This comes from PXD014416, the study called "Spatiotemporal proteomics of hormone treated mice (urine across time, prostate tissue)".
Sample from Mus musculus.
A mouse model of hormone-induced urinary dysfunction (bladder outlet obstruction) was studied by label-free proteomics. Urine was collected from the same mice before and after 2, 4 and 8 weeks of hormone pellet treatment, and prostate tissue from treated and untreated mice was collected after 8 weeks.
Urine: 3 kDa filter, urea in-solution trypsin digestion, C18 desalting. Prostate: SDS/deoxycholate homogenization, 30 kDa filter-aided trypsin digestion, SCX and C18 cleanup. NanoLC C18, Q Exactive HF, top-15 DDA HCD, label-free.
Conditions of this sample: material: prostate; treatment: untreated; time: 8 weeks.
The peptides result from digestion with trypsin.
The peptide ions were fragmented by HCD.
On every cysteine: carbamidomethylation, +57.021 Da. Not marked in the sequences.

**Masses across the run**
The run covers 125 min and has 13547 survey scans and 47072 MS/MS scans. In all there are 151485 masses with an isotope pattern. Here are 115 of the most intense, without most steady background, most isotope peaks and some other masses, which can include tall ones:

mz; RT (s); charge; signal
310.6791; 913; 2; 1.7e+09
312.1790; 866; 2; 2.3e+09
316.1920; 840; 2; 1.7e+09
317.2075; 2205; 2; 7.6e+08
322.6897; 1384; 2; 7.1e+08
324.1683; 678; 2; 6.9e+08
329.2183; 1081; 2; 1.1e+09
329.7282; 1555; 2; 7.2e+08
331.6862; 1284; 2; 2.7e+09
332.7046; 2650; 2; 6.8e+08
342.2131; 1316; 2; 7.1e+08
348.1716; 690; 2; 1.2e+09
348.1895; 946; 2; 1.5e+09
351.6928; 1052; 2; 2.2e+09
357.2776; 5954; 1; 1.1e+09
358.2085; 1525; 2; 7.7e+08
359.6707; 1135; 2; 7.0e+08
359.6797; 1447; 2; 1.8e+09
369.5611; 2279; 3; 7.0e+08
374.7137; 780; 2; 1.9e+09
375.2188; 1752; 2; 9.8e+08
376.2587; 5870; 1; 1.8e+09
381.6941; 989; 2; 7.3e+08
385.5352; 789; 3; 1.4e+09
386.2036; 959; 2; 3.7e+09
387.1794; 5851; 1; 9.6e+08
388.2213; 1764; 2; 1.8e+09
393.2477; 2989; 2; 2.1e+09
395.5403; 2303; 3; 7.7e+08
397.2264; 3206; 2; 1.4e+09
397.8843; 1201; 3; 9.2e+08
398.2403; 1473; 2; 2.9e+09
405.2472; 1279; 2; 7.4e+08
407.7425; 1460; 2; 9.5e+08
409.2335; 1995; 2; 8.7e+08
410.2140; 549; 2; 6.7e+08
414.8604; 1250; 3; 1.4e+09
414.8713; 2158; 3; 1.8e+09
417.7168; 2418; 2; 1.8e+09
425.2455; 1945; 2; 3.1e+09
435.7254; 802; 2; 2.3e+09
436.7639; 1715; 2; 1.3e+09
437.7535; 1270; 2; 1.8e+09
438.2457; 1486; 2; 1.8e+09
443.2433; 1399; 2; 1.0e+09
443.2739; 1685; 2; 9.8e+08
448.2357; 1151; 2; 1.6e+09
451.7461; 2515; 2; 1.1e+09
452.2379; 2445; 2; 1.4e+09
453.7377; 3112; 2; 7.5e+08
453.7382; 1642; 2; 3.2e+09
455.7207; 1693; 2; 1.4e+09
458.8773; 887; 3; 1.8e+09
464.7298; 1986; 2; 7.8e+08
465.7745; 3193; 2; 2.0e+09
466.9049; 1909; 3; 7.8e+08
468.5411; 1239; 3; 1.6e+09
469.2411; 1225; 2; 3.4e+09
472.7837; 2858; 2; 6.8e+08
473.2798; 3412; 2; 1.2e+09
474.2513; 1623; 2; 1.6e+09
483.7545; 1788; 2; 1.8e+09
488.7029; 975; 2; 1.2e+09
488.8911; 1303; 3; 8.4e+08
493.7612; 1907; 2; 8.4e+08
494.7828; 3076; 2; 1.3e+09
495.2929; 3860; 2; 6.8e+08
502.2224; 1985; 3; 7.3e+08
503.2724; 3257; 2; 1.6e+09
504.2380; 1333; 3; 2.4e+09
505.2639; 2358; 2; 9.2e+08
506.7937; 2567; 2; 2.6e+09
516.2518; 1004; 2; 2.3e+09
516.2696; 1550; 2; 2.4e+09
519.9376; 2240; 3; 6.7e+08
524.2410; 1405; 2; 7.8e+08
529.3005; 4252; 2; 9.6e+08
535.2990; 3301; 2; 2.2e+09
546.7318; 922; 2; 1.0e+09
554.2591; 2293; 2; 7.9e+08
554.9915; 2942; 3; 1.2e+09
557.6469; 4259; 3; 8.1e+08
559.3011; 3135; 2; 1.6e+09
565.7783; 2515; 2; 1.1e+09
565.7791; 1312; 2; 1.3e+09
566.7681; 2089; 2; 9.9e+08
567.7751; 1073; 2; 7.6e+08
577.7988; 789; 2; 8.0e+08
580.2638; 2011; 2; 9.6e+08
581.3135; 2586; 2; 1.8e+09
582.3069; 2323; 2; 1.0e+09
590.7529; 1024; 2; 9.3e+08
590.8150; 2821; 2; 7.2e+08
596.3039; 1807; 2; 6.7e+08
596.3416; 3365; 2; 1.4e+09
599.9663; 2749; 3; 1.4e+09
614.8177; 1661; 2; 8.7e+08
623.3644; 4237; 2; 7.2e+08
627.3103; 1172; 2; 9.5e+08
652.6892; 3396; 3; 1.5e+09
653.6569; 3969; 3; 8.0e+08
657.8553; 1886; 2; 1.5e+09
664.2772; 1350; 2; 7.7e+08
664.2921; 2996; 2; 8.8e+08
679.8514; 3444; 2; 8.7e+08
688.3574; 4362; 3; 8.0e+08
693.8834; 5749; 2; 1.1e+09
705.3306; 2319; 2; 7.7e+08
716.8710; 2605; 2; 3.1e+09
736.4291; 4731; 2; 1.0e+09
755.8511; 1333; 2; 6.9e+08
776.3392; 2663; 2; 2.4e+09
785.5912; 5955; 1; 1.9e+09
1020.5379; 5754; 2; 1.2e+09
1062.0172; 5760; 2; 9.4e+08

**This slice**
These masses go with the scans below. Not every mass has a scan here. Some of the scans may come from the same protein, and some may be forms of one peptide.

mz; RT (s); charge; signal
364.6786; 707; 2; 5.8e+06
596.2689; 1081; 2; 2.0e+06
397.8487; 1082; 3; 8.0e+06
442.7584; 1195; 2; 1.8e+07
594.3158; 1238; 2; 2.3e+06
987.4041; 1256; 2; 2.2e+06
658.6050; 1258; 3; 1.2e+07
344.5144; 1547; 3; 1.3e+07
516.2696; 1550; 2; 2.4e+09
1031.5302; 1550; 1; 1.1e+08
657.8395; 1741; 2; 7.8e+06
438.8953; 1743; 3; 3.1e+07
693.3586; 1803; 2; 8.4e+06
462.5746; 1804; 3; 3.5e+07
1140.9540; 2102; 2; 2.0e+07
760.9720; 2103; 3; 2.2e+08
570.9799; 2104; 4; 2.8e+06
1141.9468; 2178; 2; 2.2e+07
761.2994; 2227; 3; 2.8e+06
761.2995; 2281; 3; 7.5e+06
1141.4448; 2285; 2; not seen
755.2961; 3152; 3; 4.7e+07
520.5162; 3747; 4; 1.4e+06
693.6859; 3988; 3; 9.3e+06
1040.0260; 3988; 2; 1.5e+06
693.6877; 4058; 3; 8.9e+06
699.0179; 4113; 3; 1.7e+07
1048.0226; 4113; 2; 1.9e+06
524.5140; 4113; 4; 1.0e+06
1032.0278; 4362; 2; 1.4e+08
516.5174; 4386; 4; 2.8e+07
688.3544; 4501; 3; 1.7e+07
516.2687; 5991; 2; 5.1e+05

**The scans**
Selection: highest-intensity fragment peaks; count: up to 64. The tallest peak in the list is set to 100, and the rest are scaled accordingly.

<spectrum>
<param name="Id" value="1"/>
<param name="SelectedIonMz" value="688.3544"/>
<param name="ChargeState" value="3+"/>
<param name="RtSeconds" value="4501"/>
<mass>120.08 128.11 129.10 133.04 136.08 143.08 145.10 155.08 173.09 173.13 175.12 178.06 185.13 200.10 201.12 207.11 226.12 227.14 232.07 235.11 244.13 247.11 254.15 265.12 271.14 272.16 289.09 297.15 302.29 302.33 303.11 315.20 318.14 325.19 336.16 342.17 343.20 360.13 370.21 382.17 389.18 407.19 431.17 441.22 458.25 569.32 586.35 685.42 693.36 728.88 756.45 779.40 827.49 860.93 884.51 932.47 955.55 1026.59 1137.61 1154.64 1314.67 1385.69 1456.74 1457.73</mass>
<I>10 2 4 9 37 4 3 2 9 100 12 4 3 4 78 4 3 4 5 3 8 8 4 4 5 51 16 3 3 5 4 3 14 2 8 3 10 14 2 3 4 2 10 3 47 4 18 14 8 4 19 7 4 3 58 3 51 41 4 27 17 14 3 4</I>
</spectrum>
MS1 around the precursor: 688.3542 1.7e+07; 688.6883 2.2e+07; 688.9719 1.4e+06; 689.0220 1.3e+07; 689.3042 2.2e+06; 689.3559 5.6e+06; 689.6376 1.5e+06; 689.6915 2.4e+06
Best match: SLAAYTAACQAAGAAVKPWR (prob. 99%)
What each peak is:
m/z 133.04: immonium C(cam)
m/z 136.08: immonium Y
m/z 143.08: internal AA
m/z 145.10: internal TA-CO
m/z 155.08: internal TA-H2O
m/z 173.09: internal TA
m/z 173.13: a2
m/z 175.12: y1
m/z 185.13: internal LA
m/z 200.10: internal QA
m/z 201.12: b2
m/z 207.11: internal AY-CO
m/z 226.12: internal TAA-H2O
m/z 232.07: internal AC
m/z 235.11: internal AY
m/z 244.13: internal TAA
m/z 247.11: internal YT-H2O
m/z 254.15: b3-H2O
m/z 265.12: internal YT
m/z 271.14: internal QAA
m/z 272.16: b3
m/z 289.09: internal CQ
m/z 303.11: internal AAC
m/z 315.20: a4
m/z 318.14: internal AYT-H2O
m/z 325.19: b4-H2O
m/z 336.16: internal AYT
m/z 343.20: b4
m/z 360.13: internal ACQ
m/z 407.19: internal AAYT
m/z 431.17: internal AACQ
m/z 441.22: y3-NH3
m/z 458.25: y3
m/z 569.32: y4-NH3
m/z 586.35: y4
m/z 685.42: y5
m/z 693.36: y13(2+)
m/z 728.88: y14(2+)
m/z 756.45: y6
m/z 779.40: y15(2+)
m/z 827.49: y7
m/z 860.93: y16(2+)
m/z 884.51: y8
m/z 955.55: y9
m/z 1026.59: y10
m/z 1137.61: y11-NH3
m/z 1154.64: y11
m/z 1314.67: y12
m/z 1456.74: y14
m/z 1457.73: y14 isotope

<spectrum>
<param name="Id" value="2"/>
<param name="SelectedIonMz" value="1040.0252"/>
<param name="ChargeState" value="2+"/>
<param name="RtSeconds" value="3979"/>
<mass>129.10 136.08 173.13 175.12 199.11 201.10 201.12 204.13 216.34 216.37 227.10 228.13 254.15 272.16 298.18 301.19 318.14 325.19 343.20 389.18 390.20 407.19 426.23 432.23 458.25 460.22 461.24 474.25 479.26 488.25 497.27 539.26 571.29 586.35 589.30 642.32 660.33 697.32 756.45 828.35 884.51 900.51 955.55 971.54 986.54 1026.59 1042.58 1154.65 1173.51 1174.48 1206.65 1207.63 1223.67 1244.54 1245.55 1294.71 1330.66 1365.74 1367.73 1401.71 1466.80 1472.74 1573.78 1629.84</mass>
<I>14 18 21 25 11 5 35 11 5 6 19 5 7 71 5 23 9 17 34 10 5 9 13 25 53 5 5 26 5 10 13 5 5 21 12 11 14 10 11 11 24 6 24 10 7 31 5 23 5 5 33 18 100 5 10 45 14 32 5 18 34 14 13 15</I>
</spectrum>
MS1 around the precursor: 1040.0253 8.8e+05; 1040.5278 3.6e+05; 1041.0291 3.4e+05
Best match: none found

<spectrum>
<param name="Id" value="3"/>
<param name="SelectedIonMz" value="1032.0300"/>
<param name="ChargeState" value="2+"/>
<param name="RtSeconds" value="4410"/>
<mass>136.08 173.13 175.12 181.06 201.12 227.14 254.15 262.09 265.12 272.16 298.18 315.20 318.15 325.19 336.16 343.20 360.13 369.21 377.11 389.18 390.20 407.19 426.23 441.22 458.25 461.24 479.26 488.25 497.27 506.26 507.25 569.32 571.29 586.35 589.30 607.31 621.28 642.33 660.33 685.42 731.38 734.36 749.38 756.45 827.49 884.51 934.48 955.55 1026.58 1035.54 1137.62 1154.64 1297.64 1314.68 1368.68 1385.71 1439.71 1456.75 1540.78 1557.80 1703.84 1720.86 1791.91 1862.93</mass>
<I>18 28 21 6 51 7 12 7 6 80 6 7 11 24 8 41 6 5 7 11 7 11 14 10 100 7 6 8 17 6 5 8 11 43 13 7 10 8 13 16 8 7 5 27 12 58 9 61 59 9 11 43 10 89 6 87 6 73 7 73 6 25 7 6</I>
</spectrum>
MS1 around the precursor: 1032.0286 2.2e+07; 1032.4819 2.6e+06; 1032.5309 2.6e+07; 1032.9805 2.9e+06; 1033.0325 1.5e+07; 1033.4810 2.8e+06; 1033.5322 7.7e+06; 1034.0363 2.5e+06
Same neutral mass as scan 1, at another charge, but 2 min earlier. The peaks in common include that scan's y6, y7, y8, y9, y10, y11, y12 and y14.
Best match: SLAAYTAACQAAGAAVKPWR (prob. 99%)
What each peak is:
m/z 136.08: immonium Y
m/z 173.13: a2
m/z 175.12: y1
m/z 201.12: b2
m/z 254.15: b3-H2O
m/z 265.12: internal YT
m/z 272.16: b3
m/z 315.20: a4
m/z 318.15: internal AYT-H2O
m/z 325.19: b4-H2O
m/z 336.16: internal AYT
m/z 343.20: b4
m/z 360.13: internal ACQ
m/z 407.19: internal AAYT
m/z 441.22: y3-NH3
m/z 458.25: y3
m/z 488.25: b5-H2O
m/z 506.26: b5
m/z 569.32: y4-NH3
m/z 586.35: y4
m/z 589.30: b6-H2O
m/z 607.31: b6
m/z 660.33: b7-H2O
m/z 685.42: y5
m/z 731.38: b8-H2O
m/z 749.38: b8
m/z 756.45: y6
m/z 827.49: y7
m/z 884.51: y8
m/z 955.55: y9
m/z 1026.58: y10
m/z 1137.62: y11-NH3
m/z 1154.64: y11
m/z 1297.64: y12-NH3
m/z 1314.68: y12
m/z 1368.68: y13-NH3
m/z 1385.71: y13
m/z 1439.71: y14-NH3
m/z 1456.75: y14
m/z 1540.78: y15-NH3
m/z 1557.80: y15
m/z 1703.84: y16-NH3
m/z 1720.86: y16
m/z 1791.91: y17
m/z 1862.93: y18

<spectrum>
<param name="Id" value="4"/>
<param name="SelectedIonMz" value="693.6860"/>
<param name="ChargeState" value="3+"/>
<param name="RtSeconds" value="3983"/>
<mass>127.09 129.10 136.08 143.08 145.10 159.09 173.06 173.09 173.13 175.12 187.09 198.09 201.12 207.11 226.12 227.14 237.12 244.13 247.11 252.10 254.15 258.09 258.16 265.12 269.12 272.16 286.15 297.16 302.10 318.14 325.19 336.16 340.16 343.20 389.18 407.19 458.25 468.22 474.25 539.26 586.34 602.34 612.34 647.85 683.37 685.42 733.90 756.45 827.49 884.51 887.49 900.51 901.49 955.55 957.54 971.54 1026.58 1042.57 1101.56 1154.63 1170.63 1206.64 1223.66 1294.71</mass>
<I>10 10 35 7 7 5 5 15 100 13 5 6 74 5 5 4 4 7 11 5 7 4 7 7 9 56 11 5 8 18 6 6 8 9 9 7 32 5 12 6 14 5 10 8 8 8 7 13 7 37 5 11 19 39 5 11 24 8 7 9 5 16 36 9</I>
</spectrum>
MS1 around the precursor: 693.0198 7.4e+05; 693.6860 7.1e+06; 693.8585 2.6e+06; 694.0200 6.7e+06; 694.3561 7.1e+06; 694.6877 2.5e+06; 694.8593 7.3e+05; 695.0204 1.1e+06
Best match: no peptide assigned

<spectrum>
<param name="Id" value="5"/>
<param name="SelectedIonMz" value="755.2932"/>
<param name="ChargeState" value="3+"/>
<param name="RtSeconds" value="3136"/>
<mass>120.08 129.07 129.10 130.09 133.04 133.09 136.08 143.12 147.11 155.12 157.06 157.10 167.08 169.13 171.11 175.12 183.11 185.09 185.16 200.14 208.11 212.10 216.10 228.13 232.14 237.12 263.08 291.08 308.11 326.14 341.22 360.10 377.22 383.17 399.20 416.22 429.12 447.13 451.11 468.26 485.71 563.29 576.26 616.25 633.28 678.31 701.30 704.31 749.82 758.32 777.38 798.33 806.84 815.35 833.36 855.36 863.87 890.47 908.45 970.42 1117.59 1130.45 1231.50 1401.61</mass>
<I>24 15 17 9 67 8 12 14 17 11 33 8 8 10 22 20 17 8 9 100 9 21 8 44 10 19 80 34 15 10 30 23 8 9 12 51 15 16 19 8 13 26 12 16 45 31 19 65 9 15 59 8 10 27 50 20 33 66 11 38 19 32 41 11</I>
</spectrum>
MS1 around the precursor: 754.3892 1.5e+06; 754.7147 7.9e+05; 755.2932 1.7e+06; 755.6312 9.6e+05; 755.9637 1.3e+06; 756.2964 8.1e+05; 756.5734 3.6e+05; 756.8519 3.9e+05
Best match: unidentified

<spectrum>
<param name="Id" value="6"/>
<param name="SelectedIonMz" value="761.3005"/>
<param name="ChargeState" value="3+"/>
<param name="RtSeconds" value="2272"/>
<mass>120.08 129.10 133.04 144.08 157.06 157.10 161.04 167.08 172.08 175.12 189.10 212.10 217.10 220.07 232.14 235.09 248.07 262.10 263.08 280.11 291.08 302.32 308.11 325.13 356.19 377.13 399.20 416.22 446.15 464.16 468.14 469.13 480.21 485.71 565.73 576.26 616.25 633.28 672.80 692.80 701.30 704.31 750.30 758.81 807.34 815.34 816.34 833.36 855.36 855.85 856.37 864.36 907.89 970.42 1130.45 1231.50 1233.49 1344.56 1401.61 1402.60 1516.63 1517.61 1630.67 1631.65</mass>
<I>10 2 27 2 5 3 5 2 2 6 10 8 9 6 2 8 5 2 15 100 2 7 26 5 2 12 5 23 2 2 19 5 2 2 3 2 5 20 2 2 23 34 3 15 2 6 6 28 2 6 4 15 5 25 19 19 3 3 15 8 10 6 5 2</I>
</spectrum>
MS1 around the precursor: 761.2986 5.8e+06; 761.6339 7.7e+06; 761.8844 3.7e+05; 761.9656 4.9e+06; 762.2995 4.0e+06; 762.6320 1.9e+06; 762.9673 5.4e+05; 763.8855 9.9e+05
Best match: CFCSPNN(deam)GLTCHEAGCPSGR (prob. 98%)
What each peak is:
m/z 120.08: immonium F
m/z 133.04: a1
m/z 175.12: y1
m/z 212.10: internal PN
m/z 220.07: internal CS-CO
m/z 232.14: y2
m/z 248.07: internal CS
m/z 280.11: a2
m/z 308.11: b2
m/z 399.20: y4-NH3
m/z 416.22: y4
m/z 468.14: b3
m/z 485.71: y9(2+)
m/z 565.73: y10(2+)
m/z 576.26: y5
m/z 616.25: y11(2+)
m/z 633.28: y6
m/z 672.80: y12(2+)
m/z 701.30: y13(2+)
m/z 704.31: y7
m/z 750.30: y14-NH3(2+)
m/z 758.81: y14(2+)
m/z 815.34: y8-H2O
m/z 816.34: y8-NH3
m/z 833.36: y8
m/z 855.36: y16-H2O(2+)
m/z 855.85: y16-NH3(2+)
m/z 864.36: y16(2+)
m/z 907.89: y17(2+)
m/z 970.42: y9
m/z 1130.45: y10
m/z 1231.50: y11
m/z 1401.61: y13
m/z 1516.63: y14
m/z 1630.67: y15

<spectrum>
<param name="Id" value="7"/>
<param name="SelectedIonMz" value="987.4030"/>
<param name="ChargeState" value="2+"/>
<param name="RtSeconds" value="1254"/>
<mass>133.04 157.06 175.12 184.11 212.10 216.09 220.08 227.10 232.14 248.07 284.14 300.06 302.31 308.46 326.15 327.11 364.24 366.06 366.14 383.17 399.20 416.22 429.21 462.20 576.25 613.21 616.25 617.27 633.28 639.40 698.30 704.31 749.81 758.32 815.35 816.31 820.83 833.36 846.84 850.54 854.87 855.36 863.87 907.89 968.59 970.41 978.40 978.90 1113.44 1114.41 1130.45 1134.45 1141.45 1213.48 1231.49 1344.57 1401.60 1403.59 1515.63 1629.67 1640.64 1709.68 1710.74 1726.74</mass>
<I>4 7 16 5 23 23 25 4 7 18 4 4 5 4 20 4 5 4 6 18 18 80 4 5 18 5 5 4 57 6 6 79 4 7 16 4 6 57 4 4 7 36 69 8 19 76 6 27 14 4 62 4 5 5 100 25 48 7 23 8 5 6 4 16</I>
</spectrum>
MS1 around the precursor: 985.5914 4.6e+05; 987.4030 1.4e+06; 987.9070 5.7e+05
Compared with scan 6, the neutral mass is about 308.09 Da lighter. The peaks in common include scan 6's y6, y7, y8, y9, y10, y11, y11(2+) and y13.
Best match: CSPNNGLTCHEAGCPSGR (prob. 99%)
What each peak is:
m/z 133.04: a1
m/z 175.12: y1
m/z 184.11: internal PN-CO
m/z 212.10: internal PN
m/z 220.08: a2
m/z 232.14: y2
m/z 248.07: b2
m/z 326.15: internal PNN
m/z 327.11: b3-H2O
m/z 383.17: internal PNNG
m/z 399.20: y4-NH3
m/z 416.22: y4
m/z 576.25: y5
m/z 613.21: b6-NH3
m/z 616.25: y11(2+)
m/z 633.28: y6
m/z 704.31: y7
m/z 749.81: y14-NH3(2+)
m/z 758.32: y14(2+)
m/z 815.35: y15(2+)
m/z 833.36: y8
m/z 854.87: y16-H2O(2+)
m/z 855.36: y16-NH3(2+)
m/z 863.87: y16(2+)
m/z 970.41: y9
m/z 978.40: p-H2O(2+)
m/z 978.90: p-NH3(2+)
m/z 1130.45: y10
m/z 1141.45: b10
m/z 1213.48: y11-H2O
m/z 1231.49: y11
m/z 1344.57: y12
m/z 1401.60: y13
m/z 1515.63: y14
m/z 1629.67: y15
m/z 1726.74: y16

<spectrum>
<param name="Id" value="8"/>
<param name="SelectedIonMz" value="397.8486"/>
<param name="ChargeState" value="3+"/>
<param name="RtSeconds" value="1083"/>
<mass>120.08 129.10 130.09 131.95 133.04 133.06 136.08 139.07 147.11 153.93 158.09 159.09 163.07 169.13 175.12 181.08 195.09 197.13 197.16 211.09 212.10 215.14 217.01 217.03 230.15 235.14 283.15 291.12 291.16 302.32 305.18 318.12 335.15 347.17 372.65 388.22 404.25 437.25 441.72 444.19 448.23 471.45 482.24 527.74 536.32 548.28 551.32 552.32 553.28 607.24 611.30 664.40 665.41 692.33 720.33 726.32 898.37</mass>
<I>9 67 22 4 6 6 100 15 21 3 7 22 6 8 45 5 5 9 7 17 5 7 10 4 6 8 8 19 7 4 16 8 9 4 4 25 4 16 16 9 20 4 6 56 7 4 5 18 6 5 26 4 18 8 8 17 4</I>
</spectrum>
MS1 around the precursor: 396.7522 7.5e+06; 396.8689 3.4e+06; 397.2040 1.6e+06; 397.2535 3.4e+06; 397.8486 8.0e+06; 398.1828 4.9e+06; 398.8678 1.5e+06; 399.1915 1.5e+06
Best match: HGDRDYLCR (prob. 99%)
What each peak is:
m/z 133.04: immonium C(cam)
m/z 136.08: immonium Y
m/z 158.09: y1-NH3
m/z 175.12: y1
m/z 195.09: b2
m/z 291.12: b5(2+)
m/z 318.12: y2-NH3
m/z 335.15: y2
m/z 372.65: b6(2+)
m/z 441.72: y6(2+)
m/z 444.19: internal GDRD
m/z 448.23: y3
m/z 527.74: y8(2+)
m/z 548.28: internal RDYL
m/z 611.30: y4
m/z 726.32: y5

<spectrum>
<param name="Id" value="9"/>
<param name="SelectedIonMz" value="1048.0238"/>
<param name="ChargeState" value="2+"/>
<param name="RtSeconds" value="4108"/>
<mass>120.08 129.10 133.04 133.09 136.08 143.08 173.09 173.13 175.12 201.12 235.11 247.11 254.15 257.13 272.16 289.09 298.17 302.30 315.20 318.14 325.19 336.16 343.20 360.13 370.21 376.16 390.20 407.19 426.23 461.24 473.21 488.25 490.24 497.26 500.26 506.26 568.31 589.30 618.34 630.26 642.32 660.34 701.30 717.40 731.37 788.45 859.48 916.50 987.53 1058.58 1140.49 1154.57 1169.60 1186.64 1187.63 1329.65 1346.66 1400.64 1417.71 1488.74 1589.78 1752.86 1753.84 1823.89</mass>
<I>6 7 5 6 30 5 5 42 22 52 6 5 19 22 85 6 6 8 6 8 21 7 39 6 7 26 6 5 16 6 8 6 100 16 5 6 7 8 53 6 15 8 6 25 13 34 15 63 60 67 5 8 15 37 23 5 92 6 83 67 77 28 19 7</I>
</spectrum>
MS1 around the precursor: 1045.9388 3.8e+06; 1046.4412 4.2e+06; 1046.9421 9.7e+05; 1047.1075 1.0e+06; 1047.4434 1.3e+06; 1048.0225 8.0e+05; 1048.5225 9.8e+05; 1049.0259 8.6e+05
Against scan 3, this peptide measures about 31.99 Da heavier. The peaks in common include that scan's b2, b3, b4, b5 and y1. Moved by the same mass: that scan's y3 to 490.24, y4 to 618.34, y5 to 717.40, y6 to 788.45, y7 to 859.48.
Best match: SLAAYTAACQAAGAAVKPW(diox)R (prob. 90%)
What each peak is:
m/z 133.04: immonium C(cam)
m/z 136.08: immonium Y
m/z 143.08: internal AA
m/z 173.09: internal TA
m/z 173.13: a2
m/z 175.12: y1
m/z 201.12: b2
m/z 235.11: internal AY
m/z 254.15: b3-H2O
m/z 272.16: b3
m/z 289.09: internal CQ
m/z 315.20: a4
m/z 318.14: internal AYT-H2O
m/z 325.19: b4-H2O
m/z 336.16: internal AYT
m/z 343.20: b4
m/z 360.13: internal ACQ
m/z 376.16: y2-NH3
m/z 407.19: internal AAYT
m/z 473.21: y3-NH3
m/z 488.25: b5-H2O
m/z 490.24: y3
m/z 506.26: b5
m/z 589.30: b6-H2O
m/z 618.34: y4
m/z 660.34: b7-H2O
m/z 717.40: y5
m/z 731.37: b8-H2O
m/z 788.45: y6
m/z 859.48: y7
m/z 916.50: y8
m/z 987.53: y9
m/z 1058.58: y10
m/z 1169.60: y11-NH3
m/z 1186.64: y11
m/z 1329.65: y12-NH3
m/z 1346.66: y12
m/z 1417.71: y13
m/z 1488.74: y14
m/z 1589.78: y15
m/z 1752.86: y16
m/z 1823.89: y17

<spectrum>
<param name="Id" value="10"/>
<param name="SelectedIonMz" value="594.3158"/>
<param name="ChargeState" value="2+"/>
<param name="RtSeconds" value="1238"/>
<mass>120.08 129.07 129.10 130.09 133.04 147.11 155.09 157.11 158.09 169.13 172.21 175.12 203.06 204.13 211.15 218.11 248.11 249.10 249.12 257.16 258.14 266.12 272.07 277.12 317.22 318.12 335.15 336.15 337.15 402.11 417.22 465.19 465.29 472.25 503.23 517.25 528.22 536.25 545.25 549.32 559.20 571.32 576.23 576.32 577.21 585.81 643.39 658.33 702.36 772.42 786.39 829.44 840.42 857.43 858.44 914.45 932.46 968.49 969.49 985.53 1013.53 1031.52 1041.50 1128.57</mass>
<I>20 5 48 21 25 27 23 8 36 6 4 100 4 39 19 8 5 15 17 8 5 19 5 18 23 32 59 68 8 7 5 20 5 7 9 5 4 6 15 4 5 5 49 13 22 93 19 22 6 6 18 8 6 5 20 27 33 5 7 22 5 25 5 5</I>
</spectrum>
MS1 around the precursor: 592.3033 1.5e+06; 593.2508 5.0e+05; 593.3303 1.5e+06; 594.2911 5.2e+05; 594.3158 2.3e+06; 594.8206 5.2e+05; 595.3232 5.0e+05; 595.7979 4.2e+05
Best match: RVCEIQAGVR (prob. 99%)
What each peak is:
m/z 133.04: immonium C(cam)
m/z 157.11: y1-H2O
m/z 158.09: y1-NH3
m/z 175.12: y1
m/z 257.16: y2-NH3
m/z 517.25: a4
m/z 528.22: b4-NH3
m/z 545.25: b4
m/z 585.81: p-NH3(2+)
m/z 643.39: y6
m/z 658.33: b5
m/z 772.42: y7
m/z 786.39: b6
m/z 829.44: a7
m/z 840.42: b7-NH3
m/z 857.43: b7
m/z 914.45: b8
m/z 932.46: y8
m/z 985.53: a9
m/z 1013.53: b9
m/z 1031.52: y9

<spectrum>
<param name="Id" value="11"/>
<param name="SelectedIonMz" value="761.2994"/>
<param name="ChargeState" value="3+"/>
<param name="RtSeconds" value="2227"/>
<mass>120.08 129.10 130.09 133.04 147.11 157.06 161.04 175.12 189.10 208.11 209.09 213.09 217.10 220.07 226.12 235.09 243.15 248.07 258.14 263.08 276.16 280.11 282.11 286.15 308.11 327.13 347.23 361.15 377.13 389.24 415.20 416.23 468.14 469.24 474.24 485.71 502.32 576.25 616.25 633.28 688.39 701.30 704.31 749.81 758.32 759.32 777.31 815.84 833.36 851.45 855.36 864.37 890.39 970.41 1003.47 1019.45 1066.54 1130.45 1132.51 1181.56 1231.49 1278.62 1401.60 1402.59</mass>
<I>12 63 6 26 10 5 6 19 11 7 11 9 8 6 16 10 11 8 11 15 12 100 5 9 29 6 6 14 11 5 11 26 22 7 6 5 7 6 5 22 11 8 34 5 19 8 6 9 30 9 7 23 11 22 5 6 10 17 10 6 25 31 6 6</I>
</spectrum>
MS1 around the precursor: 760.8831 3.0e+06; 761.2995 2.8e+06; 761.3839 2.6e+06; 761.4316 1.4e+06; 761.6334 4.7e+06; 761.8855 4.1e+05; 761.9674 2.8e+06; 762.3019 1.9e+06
Same precursor as scan 6. A modification may sit on another residue here, which would move the fragments between the two sites. Recurring here: that scan's y9, y9(2+), y10, y11, y11(2+), y13, y13(2+) and y16(2+).
Best match: CFCSPN(deam)NGLTCHEAGCPSGR (prob. 75%); CFCSPNN(deam)GLTCHEAGCPSGR (prob. 25%)
What each peak is (best match):
m/z 120.08: immonium F
m/z 133.04: a1
m/z 175.12: y1
m/z 213.09: internal PN(deam)
m/z 220.07: internal CS-CO
m/z 248.07: internal CS
m/z 280.11: a2
m/z 308.11: b2
m/z 327.13: internal PN(deam)N
m/z 416.23: y4
m/z 468.14: b3
m/z 485.71: y9(2+)
m/z 576.25: y5
m/z 616.25: y11(2+)
m/z 633.28: y6
m/z 701.30: y13(2+)
m/z 704.31: y7
m/z 749.81: y14-NH3(2+)
m/z 758.32: y14(2+)
m/z 815.84: y15(2+)
m/z 833.36: y8
m/z 855.36: y16-H2O(2+)
m/z 864.37: y16(2+)
m/z 970.41: y9
m/z 1130.45: y10
m/z 1231.49: y11
m/z 1401.60: y13
m/z 1402.59: y13 isotope

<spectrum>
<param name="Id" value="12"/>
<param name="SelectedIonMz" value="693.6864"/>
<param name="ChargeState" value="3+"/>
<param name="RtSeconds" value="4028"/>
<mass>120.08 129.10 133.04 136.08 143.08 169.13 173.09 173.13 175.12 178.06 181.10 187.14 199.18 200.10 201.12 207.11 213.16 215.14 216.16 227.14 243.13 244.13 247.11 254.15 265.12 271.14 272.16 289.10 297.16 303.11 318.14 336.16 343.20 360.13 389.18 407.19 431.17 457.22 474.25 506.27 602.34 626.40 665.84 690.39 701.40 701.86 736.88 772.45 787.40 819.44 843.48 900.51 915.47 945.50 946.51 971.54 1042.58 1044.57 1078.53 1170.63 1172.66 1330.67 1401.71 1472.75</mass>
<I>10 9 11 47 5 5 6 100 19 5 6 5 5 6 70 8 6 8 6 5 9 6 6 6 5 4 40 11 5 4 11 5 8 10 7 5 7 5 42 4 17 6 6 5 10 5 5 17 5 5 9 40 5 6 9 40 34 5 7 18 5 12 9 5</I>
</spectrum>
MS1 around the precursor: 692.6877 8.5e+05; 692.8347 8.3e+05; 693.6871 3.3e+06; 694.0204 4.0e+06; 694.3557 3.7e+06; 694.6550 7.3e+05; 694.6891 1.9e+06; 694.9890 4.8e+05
Best match: SLAAYTAACQAAGAAVKP(ox)WR (prob. 50%); SLAAYTAACQAAGAAVKPW(ox)R (prob. 25%); another sequence or form (prob. 25%)
What each peak is (best match):
m/z 133.04: immonium C(cam)
m/z 136.08: immonium Y
m/z 143.08: internal AA
m/z 173.09: internal TA
m/z 173.13: a2
m/z 175.12: y1
m/z 200.10: internal QA
m/z 201.12: b2
m/z 244.13: internal TAA
m/z 247.11: internal YT-H2O
m/z 254.15: b3-H2O
m/z 265.12: internal YT
m/z 271.14: internal QAA
m/z 272.16: b3
m/z 289.10: internal CQ
m/z 303.11: internal AAC
m/z 318.14: internal AYT-H2O
m/z 336.16: internal AYT
m/z 343.20: b4
m/z 360.13: internal ACQ
m/z 407.19: internal AAYT
m/z 431.17: internal AACQ
m/z 457.22: y3-NH3
m/z 474.25: y3
m/z 602.34: y4
m/z 665.84: y12(2+)
m/z 701.40: y5
m/z 736.88: y14(2+)
m/z 772.45: y6
m/z 787.40: y15(2+)
m/z 843.48: y7
m/z 900.51: y8
m/z 971.54: y9
m/z 1042.58: y10
m/z 1170.63: y11
m/z 1330.67: y12
m/z 1401.71: y13
m/z 1472.75: y14

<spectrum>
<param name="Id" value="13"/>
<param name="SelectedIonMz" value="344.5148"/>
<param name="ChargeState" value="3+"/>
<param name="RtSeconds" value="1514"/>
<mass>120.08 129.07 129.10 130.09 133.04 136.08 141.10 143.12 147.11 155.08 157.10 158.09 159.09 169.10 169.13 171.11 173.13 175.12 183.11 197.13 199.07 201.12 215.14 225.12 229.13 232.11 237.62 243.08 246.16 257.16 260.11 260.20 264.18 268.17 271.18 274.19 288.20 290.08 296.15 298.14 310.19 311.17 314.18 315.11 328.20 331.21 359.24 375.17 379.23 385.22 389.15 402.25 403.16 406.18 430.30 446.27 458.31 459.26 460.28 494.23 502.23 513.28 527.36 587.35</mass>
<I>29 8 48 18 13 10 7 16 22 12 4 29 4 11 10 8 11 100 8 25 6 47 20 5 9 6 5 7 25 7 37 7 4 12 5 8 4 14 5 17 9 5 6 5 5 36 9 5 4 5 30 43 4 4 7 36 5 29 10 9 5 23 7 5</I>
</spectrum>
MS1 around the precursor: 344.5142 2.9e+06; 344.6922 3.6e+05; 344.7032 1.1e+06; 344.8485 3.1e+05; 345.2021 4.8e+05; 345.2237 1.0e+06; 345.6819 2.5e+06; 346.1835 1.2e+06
Against scan 10, the neutral mass is about 156.09 Da lighter. Recurring here: that scan's y1. Shifted by that mass: that scan's b4 to 389.15 (b3 here), b5 to 502.23 (b4 here).
Best match: VCEIQAGVR (prob. 99%)
What each peak is:
m/z 133.04: immonium C(cam)
m/z 158.09: y1-NH3
m/z 175.12: y1
m/z 232.11: a2
m/z 257.16: y2-NH3
m/z 260.11: b2
m/z 274.19: y2
m/z 314.18: y3-NH3
m/z 331.21: y3
m/z 385.22: y4-NH3
m/z 389.15: b3
m/z 402.25: y4
m/z 403.16: internal CEI
m/z 502.23: b4
m/z 513.28: y5-NH3

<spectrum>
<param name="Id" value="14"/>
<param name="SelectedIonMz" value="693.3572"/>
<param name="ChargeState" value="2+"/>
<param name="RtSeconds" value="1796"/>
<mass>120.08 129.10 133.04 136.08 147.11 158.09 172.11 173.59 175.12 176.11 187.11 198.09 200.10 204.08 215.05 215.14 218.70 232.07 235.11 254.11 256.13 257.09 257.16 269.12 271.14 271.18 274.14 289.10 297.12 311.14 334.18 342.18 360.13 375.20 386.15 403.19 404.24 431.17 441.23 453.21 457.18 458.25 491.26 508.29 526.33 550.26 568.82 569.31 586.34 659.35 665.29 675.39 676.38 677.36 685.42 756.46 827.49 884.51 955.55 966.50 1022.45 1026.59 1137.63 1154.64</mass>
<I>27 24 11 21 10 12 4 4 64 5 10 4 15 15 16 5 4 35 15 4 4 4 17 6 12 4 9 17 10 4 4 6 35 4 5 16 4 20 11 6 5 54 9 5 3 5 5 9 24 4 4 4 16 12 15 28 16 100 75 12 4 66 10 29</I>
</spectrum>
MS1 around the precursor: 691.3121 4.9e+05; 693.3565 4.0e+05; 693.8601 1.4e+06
Against scan 1, the neutral mass is about 677.34 Da lighter. Shared peaks include that scan's y4, y5, y6, y7, y8, y9, y10 and y11.
Best match: ACQAAGAAVKPWR (prob. 99%)
What each peak is:
m/z 133.04: immonium C(cam)
m/z 158.09: y1-NH3
m/z 172.11: internal QA-CO
m/z 175.12: y1
m/z 200.10: internal QA
m/z 204.08: a2
m/z 232.07: b2
m/z 271.14: internal QAA
m/z 289.10: internal CQ
m/z 360.13: b3
m/z 431.17: b4
m/z 441.23: y3-NH3
m/z 458.25: y3
m/z 569.31: y4-NH3
m/z 586.34: y4
m/z 685.42: y5
m/z 756.46: y6
m/z 827.49: y7
m/z 884.51: y8
m/z 955.55: y9
m/z 1026.59: y10
m/z 1137.63: y11-NH3
m/z 1154.64: y11

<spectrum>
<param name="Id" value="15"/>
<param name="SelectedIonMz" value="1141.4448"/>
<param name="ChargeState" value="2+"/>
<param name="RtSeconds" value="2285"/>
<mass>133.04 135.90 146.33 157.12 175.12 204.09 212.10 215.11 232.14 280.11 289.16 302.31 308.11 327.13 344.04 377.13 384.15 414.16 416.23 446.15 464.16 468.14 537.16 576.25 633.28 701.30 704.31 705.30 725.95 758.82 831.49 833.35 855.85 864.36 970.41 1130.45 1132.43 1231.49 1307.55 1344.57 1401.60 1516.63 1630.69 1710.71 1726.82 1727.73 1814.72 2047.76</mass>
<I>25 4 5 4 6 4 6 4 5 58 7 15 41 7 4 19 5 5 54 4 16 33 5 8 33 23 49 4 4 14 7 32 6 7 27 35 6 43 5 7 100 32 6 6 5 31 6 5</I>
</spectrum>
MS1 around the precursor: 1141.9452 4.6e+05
The same neutral mass as scan 6, in a different charge state and at about the same time. Shared peaks include that scan's y10, y11, y13, y13(2+), y14, y14(2+), y15 and y16(2+).
Best match: CFCSPNN(deam)GLTCHEAGCPSGR (prob. 99%)
What each peak is:
m/z 133.04: a1
m/z 175.12: y1
m/z 212.10: internal PN
m/z 215.11: y2-NH3
m/z 232.14: y2
m/z 280.11: a2
m/z 308.11: b2
m/z 327.13: internal PNN(deam)
m/z 384.15: internal PNN(deam)G
m/z 416.23: y4
m/z 468.14: b3
m/z 537.16: b4-H2O
m/z 576.25: y5
m/z 633.28: y6
m/z 701.30: y13(2+)
m/z 704.31: y7
m/z 758.82: y14(2+)
m/z 833.35: y8
m/z 855.85: y16-NH3(2+)
m/z 864.36: y16(2+)
m/z 970.41: y9
m/z 1130.45: y10
m/z 1132.43: p-H2O(2+)
m/z 1231.49: y11
m/z 1344.57: y12
m/z 1401.60: y13
m/z 1516.63: y14
m/z 1630.69: y15
m/z 1710.71: y16-NH3
m/z 1727.73: y16
m/z 1814.72: y17

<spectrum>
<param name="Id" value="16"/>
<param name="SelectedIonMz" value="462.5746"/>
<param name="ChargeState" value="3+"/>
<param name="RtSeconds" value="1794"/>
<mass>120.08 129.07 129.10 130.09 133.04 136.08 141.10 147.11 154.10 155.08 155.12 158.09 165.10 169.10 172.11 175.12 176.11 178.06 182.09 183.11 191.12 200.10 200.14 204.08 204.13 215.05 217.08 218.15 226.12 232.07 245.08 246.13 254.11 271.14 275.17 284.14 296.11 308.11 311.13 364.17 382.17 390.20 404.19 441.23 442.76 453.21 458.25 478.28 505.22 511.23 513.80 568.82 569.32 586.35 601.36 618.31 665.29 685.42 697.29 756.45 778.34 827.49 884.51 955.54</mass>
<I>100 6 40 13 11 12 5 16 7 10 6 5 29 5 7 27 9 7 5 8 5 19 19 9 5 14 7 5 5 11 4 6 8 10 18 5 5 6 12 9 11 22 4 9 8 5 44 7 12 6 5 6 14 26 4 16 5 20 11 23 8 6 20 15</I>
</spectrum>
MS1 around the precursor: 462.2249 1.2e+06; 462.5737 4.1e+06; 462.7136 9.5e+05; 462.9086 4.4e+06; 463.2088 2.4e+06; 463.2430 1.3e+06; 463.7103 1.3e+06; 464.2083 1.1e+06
Same neutral mass as scan 14, at another charge and at about the same time. The peaks in common include scan 14's y1, y3, y4, y5, y6, y7, y8 and y9.
Best match: ACQAAGAAVKPWR (prob. 99%)
What each peak is:
m/z 133.04: immonium C(cam)
m/z 158.09: y1-NH3
m/z 175.12: y1
m/z 200.10: internal AAG
m/z 204.08: a2
m/z 232.07: b2
m/z 271.14: internal QAA
m/z 441.23: y3-NH3
m/z 442.76: y8(2+)
m/z 458.25: y3
m/z 478.28: y9(2+)
m/z 513.80: y10(2+)
m/z 569.32: y4-NH3
m/z 586.35: y4
m/z 685.42: y5
m/z 756.45: y6
m/z 827.49: y7
m/z 884.51: y8
m/z 955.54: y9

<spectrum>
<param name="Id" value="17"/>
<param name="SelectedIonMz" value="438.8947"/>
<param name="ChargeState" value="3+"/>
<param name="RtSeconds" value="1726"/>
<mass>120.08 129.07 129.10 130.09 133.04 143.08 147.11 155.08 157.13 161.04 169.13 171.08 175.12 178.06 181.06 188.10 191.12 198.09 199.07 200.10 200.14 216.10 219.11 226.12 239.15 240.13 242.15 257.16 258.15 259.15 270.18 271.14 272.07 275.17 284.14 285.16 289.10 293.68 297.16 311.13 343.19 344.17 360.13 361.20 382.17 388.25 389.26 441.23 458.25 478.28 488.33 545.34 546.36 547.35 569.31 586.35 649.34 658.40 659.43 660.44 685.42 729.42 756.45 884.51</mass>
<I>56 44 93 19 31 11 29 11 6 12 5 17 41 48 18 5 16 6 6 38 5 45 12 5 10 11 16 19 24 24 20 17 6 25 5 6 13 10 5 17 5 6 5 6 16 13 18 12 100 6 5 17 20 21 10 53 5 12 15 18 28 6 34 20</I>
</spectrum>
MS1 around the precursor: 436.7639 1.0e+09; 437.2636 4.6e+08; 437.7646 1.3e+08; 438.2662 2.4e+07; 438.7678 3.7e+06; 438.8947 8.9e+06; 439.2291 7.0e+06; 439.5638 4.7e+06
Against scan 14, the neutral mass is about 71.04 Da lighter. Shared peaks include that scan's y1, y3, y4, y5, y6 and y8. Moved by the same mass: scan 14's b3 to 289.10 (b2 here), b4 to 360.13 (b3 here).
Best match: CQAAGAAVKPWR (prob. 99%)
What each peak is:
m/z 133.04: a1
m/z 175.12: y1
m/z 200.10: internal AAG
m/z 242.15: internal AAV
m/z 271.14: internal QAA
m/z 272.07: b2-NH3
m/z 285.16: y4-NH3(2+)
m/z 289.10: b2
m/z 293.68: y4(2+)
m/z 343.19: y2-H2O
m/z 344.17: y2-NH3
m/z 360.13: b3
m/z 361.20: y2
m/z 441.23: y3-NH3
m/z 458.25: y3
m/z 478.28: y9(2+)
m/z 569.31: y4-NH3
m/z 586.35: y4
m/z 685.42: y5
m/z 756.45: y6
m/z 884.51: y8

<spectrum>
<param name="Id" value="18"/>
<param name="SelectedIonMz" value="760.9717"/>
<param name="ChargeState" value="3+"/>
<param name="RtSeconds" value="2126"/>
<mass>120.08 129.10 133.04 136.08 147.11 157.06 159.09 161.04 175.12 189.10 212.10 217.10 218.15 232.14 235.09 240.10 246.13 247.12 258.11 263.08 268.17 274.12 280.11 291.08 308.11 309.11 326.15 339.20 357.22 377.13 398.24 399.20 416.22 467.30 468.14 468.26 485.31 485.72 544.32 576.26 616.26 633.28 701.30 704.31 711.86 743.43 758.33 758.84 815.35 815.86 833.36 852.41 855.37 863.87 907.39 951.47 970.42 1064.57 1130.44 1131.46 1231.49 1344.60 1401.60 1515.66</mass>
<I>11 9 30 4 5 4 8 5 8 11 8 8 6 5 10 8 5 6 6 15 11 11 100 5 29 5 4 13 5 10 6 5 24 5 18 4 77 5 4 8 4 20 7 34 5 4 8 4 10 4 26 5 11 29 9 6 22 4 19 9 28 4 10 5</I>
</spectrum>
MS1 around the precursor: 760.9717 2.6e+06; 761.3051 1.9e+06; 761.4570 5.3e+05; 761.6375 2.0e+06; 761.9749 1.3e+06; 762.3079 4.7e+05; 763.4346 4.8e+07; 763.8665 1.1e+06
Compared with scan 15, this peptide measures about 0.98 Da lighter. Shared peaks include that scan's y7, y8, y9, y10, y11, y12, y13 and y13(2+). Shifted by that mass, divided by the ion's charge: that scan's y14 to 1515.66, y14(2+) to 758.33, y16(2+) to 863.87.
Best match: CFCSPNNGLTCHEAGCPSGR (prob. 99%)
What each peak is:
m/z 120.08: immonium F
m/z 133.04: a1
m/z 175.12: y1
m/z 212.10: internal PN
m/z 232.14: y2
m/z 240.10: internal EAG-H2O
m/z 258.11: internal EAG
m/z 280.11: a2
m/z 308.11: b2
m/z 326.15: internal PNN
m/z 399.20: y4-NH3
m/z 416.22: y4
m/z 468.14: b3
m/z 485.72: y9(2+)
m/z 576.26: y5
m/z 616.26: y11(2+)
m/z 633.28: y6
m/z 701.30: y13(2+)
m/z 704.31: y7
m/z 758.33: y14(2+)
m/z 815.35: y15(2+)
m/z 833.36: y8
m/z 855.37: y16-NH3(2+)
m/z 863.87: y16(2+)
m/z 907.39: y17(2+)
m/z 970.42: y9
m/z 1130.44: y10
m/z 1231.49: y11
m/z 1344.60: y12
m/z 1401.60: y13
m/z 1515.66: y14

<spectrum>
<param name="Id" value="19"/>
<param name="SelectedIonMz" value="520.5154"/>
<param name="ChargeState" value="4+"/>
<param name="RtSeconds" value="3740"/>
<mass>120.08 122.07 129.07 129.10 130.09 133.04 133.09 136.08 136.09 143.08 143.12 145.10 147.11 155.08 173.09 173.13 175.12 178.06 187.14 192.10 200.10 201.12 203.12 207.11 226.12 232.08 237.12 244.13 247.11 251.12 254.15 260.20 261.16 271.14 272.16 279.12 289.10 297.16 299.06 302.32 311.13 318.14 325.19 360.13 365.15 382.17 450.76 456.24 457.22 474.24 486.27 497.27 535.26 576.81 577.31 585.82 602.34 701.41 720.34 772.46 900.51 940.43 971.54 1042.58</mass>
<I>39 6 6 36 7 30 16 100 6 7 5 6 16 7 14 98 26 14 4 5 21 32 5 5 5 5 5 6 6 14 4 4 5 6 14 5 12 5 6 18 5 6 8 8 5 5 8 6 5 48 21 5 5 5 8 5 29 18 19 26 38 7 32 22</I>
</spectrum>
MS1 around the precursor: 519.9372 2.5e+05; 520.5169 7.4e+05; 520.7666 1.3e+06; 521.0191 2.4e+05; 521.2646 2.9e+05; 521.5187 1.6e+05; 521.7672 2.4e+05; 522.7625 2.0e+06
Best match: SLAAYTAACQAAGAAVKP(ox)WR (prob. 50%); SLAAYTAACQAAGAAVKPW(ox)R (prob. 25%); another sequence or form (prob. 25%)
What each peak is (best match):
m/z 129.07: internal AG
m/z 133.04: immonium C(cam)
m/z 136.08: immonium Y
m/z 143.08: internal AA
m/z 145.10: internal TA-CO
m/z 155.08: internal TA-H2O
m/z 173.09: internal TA
m/z 173.13: a2
m/z 175.12: y1
m/z 200.10: internal QA
m/z 201.12: b2
m/z 226.12: internal TAA-H2O
m/z 232.08: internal AC
m/z 244.13: internal TAA
m/z 254.15: b3-H2O
m/z 271.14: internal QAA
m/z 272.16: b3
m/z 289.10: internal CQ
m/z 325.19: b4-H2O
m/z 360.13: internal ACQ
m/z 450.76: y8(2+)
m/z 456.24: y3-H2O
m/z 457.22: y3-NH3
m/z 474.24: y3
m/z 486.27: y9(2+)
m/z 577.31: y11-NH3(2+)
m/z 585.82: y11(2+)
m/z 602.34: y4
m/z 701.41: y5
m/z 772.46: y6
m/z 900.51: y8
m/z 971.54: y9
m/z 1042.58: y10

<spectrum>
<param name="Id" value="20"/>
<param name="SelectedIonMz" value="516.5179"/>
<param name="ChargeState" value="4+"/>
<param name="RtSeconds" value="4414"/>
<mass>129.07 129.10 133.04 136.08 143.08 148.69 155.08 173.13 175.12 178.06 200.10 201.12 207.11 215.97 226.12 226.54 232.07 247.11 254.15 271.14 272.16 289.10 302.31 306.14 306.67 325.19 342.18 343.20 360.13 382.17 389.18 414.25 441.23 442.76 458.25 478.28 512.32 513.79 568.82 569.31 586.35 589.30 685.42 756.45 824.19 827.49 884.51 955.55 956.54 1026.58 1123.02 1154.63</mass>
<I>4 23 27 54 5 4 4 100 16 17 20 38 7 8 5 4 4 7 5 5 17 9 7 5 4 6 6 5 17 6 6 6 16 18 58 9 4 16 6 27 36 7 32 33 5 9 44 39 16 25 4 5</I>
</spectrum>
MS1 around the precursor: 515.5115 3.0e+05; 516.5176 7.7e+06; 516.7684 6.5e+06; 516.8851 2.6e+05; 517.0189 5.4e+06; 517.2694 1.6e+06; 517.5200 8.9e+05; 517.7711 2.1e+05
The same neutral mass as scan 1, in a different charge state. Recurring here: scan 1's y4, y5, y6, y7, y8, y9, y10 and y11.
Best match: SLAAYTAACQAAGAAVKPWR (prob. 99%)
What each peak is:
m/z 129.07: internal AG
m/z 133.04: immonium C(cam)
m/z 136.08: immonium Y
m/z 143.08: internal AA
m/z 173.13: a2
m/z 175.12: y1
m/z 200.10: internal QA
m/z 201.12: b2
m/z 232.07: internal AC
m/z 254.15: b3-H2O
m/z 271.14: internal QAA
m/z 272.16: b3
m/z 289.10: internal CQ
m/z 306.14: internal AAY
m/z 325.19: b4-H2O
m/z 343.20: b4
m/z 360.13: internal ACQ
m/z 414.25: y7(2+)
m/z 441.23: y3-NH3
m/z 442.76: y8(2+)
m/z 458.25: y3
m/z 478.28: y9(2+)
m/z 513.79: y10(2+)
m/z 569.31: y4-NH3
m/z 586.35: y4
m/z 589.30: b6-H2O
m/z 685.42: y5
m/z 756.45: y6
m/z 827.49: y7
m/z 884.51: y8
m/z 955.55: y9
m/z 1026.58: y10
m/z 1154.63: y11

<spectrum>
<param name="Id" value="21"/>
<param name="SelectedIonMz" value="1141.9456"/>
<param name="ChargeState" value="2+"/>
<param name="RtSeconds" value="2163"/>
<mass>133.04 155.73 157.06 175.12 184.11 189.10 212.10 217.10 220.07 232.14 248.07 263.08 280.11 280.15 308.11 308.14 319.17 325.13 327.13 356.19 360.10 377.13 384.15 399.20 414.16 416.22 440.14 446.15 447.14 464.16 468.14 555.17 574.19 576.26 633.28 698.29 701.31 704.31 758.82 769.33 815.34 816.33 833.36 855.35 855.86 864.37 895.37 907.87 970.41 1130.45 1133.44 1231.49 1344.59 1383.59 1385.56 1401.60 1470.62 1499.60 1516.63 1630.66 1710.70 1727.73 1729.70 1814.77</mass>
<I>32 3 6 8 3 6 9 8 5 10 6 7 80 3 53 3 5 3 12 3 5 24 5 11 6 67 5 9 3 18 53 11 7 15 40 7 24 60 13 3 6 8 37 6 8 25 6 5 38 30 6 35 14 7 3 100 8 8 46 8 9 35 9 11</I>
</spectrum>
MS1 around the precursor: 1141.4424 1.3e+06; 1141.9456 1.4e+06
Best match: CFCSPNN(deam)GLTCHEAGCPSGR at M+1 (prob. 90%)
What each peak is:
m/z 133.04: a1
m/z 175.12: y1
m/z 184.11: internal PN-CO
m/z 212.10: internal PN
m/z 220.07: internal CS-CO
m/z 232.14: y2
m/z 248.07: internal CS
m/z 280.11: a2
m/z 308.11: b2
m/z 319.17: y3
m/z 327.13: internal PNN(deam)
m/z 384.15: internal PNN(deam)G
m/z 399.20: y4-NH3
m/z 414.16: internal SPNN(deam)
m/z 416.22: y4
m/z 440.14: a3
m/z 468.14: b3
m/z 555.17: b4
m/z 576.26: y5
m/z 633.28: y6
m/z 701.31: y13(2+)
m/z 704.31: y7
m/z 758.82: y14(2+)
m/z 815.34: y8-H2O
m/z 816.33: y8-NH3
m/z 833.36: y8
m/z 855.35: y16-H2O(2+)
m/z 855.86: y16-NH3(2+)
m/z 864.37: y16(2+)
m/z 907.87: y17(2+)
m/z 970.41: y9
m/z 1130.45: y10
m/z 1231.49: y11
m/z 1344.59: y12
m/z 1383.59: y13-H2O
m/z 1401.60: y13
m/z 1499.60: y14-NH3
m/z 1516.63: y14
m/z 1630.66: y15
m/z 1710.70: y16-NH3
m/z 1727.73: y16
m/z 1814.77: y17

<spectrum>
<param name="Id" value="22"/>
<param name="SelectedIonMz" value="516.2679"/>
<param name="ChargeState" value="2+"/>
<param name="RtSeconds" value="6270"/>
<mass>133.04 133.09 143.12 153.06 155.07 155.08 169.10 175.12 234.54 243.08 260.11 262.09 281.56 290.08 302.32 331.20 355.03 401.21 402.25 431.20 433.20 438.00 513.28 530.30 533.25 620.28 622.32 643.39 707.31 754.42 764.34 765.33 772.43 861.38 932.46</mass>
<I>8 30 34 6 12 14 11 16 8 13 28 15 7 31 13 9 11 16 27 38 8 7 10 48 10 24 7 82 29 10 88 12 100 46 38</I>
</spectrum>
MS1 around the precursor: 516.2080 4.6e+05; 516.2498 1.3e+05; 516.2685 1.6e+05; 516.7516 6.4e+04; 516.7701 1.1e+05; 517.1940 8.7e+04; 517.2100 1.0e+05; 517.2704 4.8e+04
Same neutral mass as scan 13, in a different charge state, but 79 min later. Recurring here: scan 13's b2, y1, y3 and y4.
Best match: VCEIQAGVR (prob. 99%)
What each peak is:
m/z 133.04: immonium C(cam)
m/z 175.12: y1
m/z 260.11: b2
m/z 262.09: internal CE-CO
m/z 290.08: internal CE
m/z 331.20: y3
m/z 402.25: y4
m/z 513.28: y5-NH3
m/z 530.30: y5
m/z 643.39: y6
m/z 754.42: y7-H2O
m/z 772.43: y7
m/z 932.46: y8

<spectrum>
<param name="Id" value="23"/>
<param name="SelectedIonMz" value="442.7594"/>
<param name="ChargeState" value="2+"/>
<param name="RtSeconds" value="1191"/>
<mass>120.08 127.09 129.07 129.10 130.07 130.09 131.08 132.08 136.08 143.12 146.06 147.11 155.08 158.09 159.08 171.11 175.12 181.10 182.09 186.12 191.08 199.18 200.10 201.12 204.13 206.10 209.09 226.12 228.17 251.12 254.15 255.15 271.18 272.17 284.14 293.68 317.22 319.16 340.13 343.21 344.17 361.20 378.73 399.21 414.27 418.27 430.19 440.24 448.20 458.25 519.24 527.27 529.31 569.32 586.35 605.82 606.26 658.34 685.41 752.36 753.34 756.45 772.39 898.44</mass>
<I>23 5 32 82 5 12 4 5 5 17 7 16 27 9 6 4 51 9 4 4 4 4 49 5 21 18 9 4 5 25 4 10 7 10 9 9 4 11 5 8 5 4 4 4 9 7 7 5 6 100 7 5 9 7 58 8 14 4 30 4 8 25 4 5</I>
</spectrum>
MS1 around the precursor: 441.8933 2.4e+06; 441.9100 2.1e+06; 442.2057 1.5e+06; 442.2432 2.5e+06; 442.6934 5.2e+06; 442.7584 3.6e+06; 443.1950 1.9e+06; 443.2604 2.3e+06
Relative to scan 17, this peptide measures about 430.16 Da lighter. Shared peaks include scan 17's y1, y2, y3, y4, y4(2+), y5 and y6.
Best match: GAAVKPWR (prob. 99%)
What each peak is:
m/z 129.07: b2
m/z 143.12: internal AV-CO
m/z 158.09: y1-NH3
m/z 171.11: internal AV
m/z 175.12: y1
m/z 182.09: b3-H2O
m/z 200.10: b3
m/z 228.17: internal VK
m/z 254.15: b6-NH3(2+)
m/z 284.14: internal PW
m/z 293.68: y4(2+)
m/z 343.21: y5(2+)
m/z 344.17: y2-NH3
m/z 361.20: y2
m/z 378.73: y6(2+)
m/z 440.24: y3-H2O
m/z 458.25: y3
m/z 569.32: y4-NH3
m/z 586.35: y4
m/z 685.41: y5
m/z 756.45: y6

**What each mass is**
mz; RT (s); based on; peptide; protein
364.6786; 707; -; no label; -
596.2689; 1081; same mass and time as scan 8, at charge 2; HGDRDYLCR; Fcgbpl1
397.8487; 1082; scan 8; HGDRDYLCR; Fcgbpl1
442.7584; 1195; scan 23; GAAVKPWR; Fcgbpl1
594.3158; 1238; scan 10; RVCEIQAGVR; Fcgbpl1
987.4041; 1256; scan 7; CSPNNGLTCHEAGCPSGR; Fcgbpl1
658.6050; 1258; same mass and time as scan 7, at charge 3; CSPNNGLTCHEAGCPSGR; Fcgbpl1
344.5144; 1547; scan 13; VCEIQAGVR; Fcgbpl1
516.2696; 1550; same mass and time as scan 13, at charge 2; VCEIQAGVR; Fcgbpl1
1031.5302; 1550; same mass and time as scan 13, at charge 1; VCEIQAGVR; Fcgbpl1
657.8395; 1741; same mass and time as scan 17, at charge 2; CQAAGAAVKPWR; Fcgbpl1
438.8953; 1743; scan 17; CQAAGAAVKPWR; Fcgbpl1
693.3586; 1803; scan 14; ACQAAGAAVKPWR; Fcgbpl1
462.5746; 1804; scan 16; ACQAAGAAVKPWR; Fcgbpl1
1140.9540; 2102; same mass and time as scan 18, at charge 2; CFCSPNNGLTCHEAGCPSGR; Fcgbpl1
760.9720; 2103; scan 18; CFCSPNNGLTCHEAGCPSGR; Fcgbpl1
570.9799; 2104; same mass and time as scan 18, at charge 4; CFCSPNNGLTCHEAGCPSGR; Fcgbpl1
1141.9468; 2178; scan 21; CFCSPNN(deam)GLTCHEAGCPSGR at M+1; Fcgbpl1
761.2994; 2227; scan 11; CFCSPN(deam)NGLTCHEAGCPSGR (site uncertain); Fcgbpl1
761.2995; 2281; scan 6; CFCSPNN(deam)GLTCHEAGCPSGR; Fcgbpl1
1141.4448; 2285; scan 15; CFCSPNN(deam)GLTCHEAGCPSGR; Fcgbpl1
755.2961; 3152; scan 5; no label; -
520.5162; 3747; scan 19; SLAAYTAACQAAGAAVKP(ox)WR (only a guess); Fcgbpl1, if the peptide is right
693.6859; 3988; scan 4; no label; -
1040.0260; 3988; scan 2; no label; -
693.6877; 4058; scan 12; SLAAYTAACQAAGAAVKP(ox)WR (only a guess); Fcgbpl1, if the peptide is right
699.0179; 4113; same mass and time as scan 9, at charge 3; SLAAYTAACQAAGAAVKPW(diox)R; Fcgbpl1
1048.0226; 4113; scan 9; SLAAYTAACQAAGAAVKPW(diox)R; Fcgbpl1
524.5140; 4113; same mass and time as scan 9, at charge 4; SLAAYTAACQAAGAAVKPW(diox)R; Fcgbpl1
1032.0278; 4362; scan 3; SLAAYTAACQAAGAAVKPWR; Fcgbpl1
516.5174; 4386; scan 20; SLAAYTAACQAAGAAVKPWR; Fcgbpl1
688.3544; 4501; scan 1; SLAAYTAACQAAGAAVKPWR; Fcgbpl1
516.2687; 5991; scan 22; VCEIQAGVR; Fcgbpl1

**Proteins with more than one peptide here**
- Scans 1, 3, 6, 7, 8, 9, 10, 11, 13, 14, 15, 16, 17, 18, 20, 21, 22 and 23: 9 peptides of Mucin-2 (Fcgbpl1, E9PVG8). These scans cover residues 2260-2288 and 2374-2402 of its 2581 residues. Scans 12 and 19 may belong here too.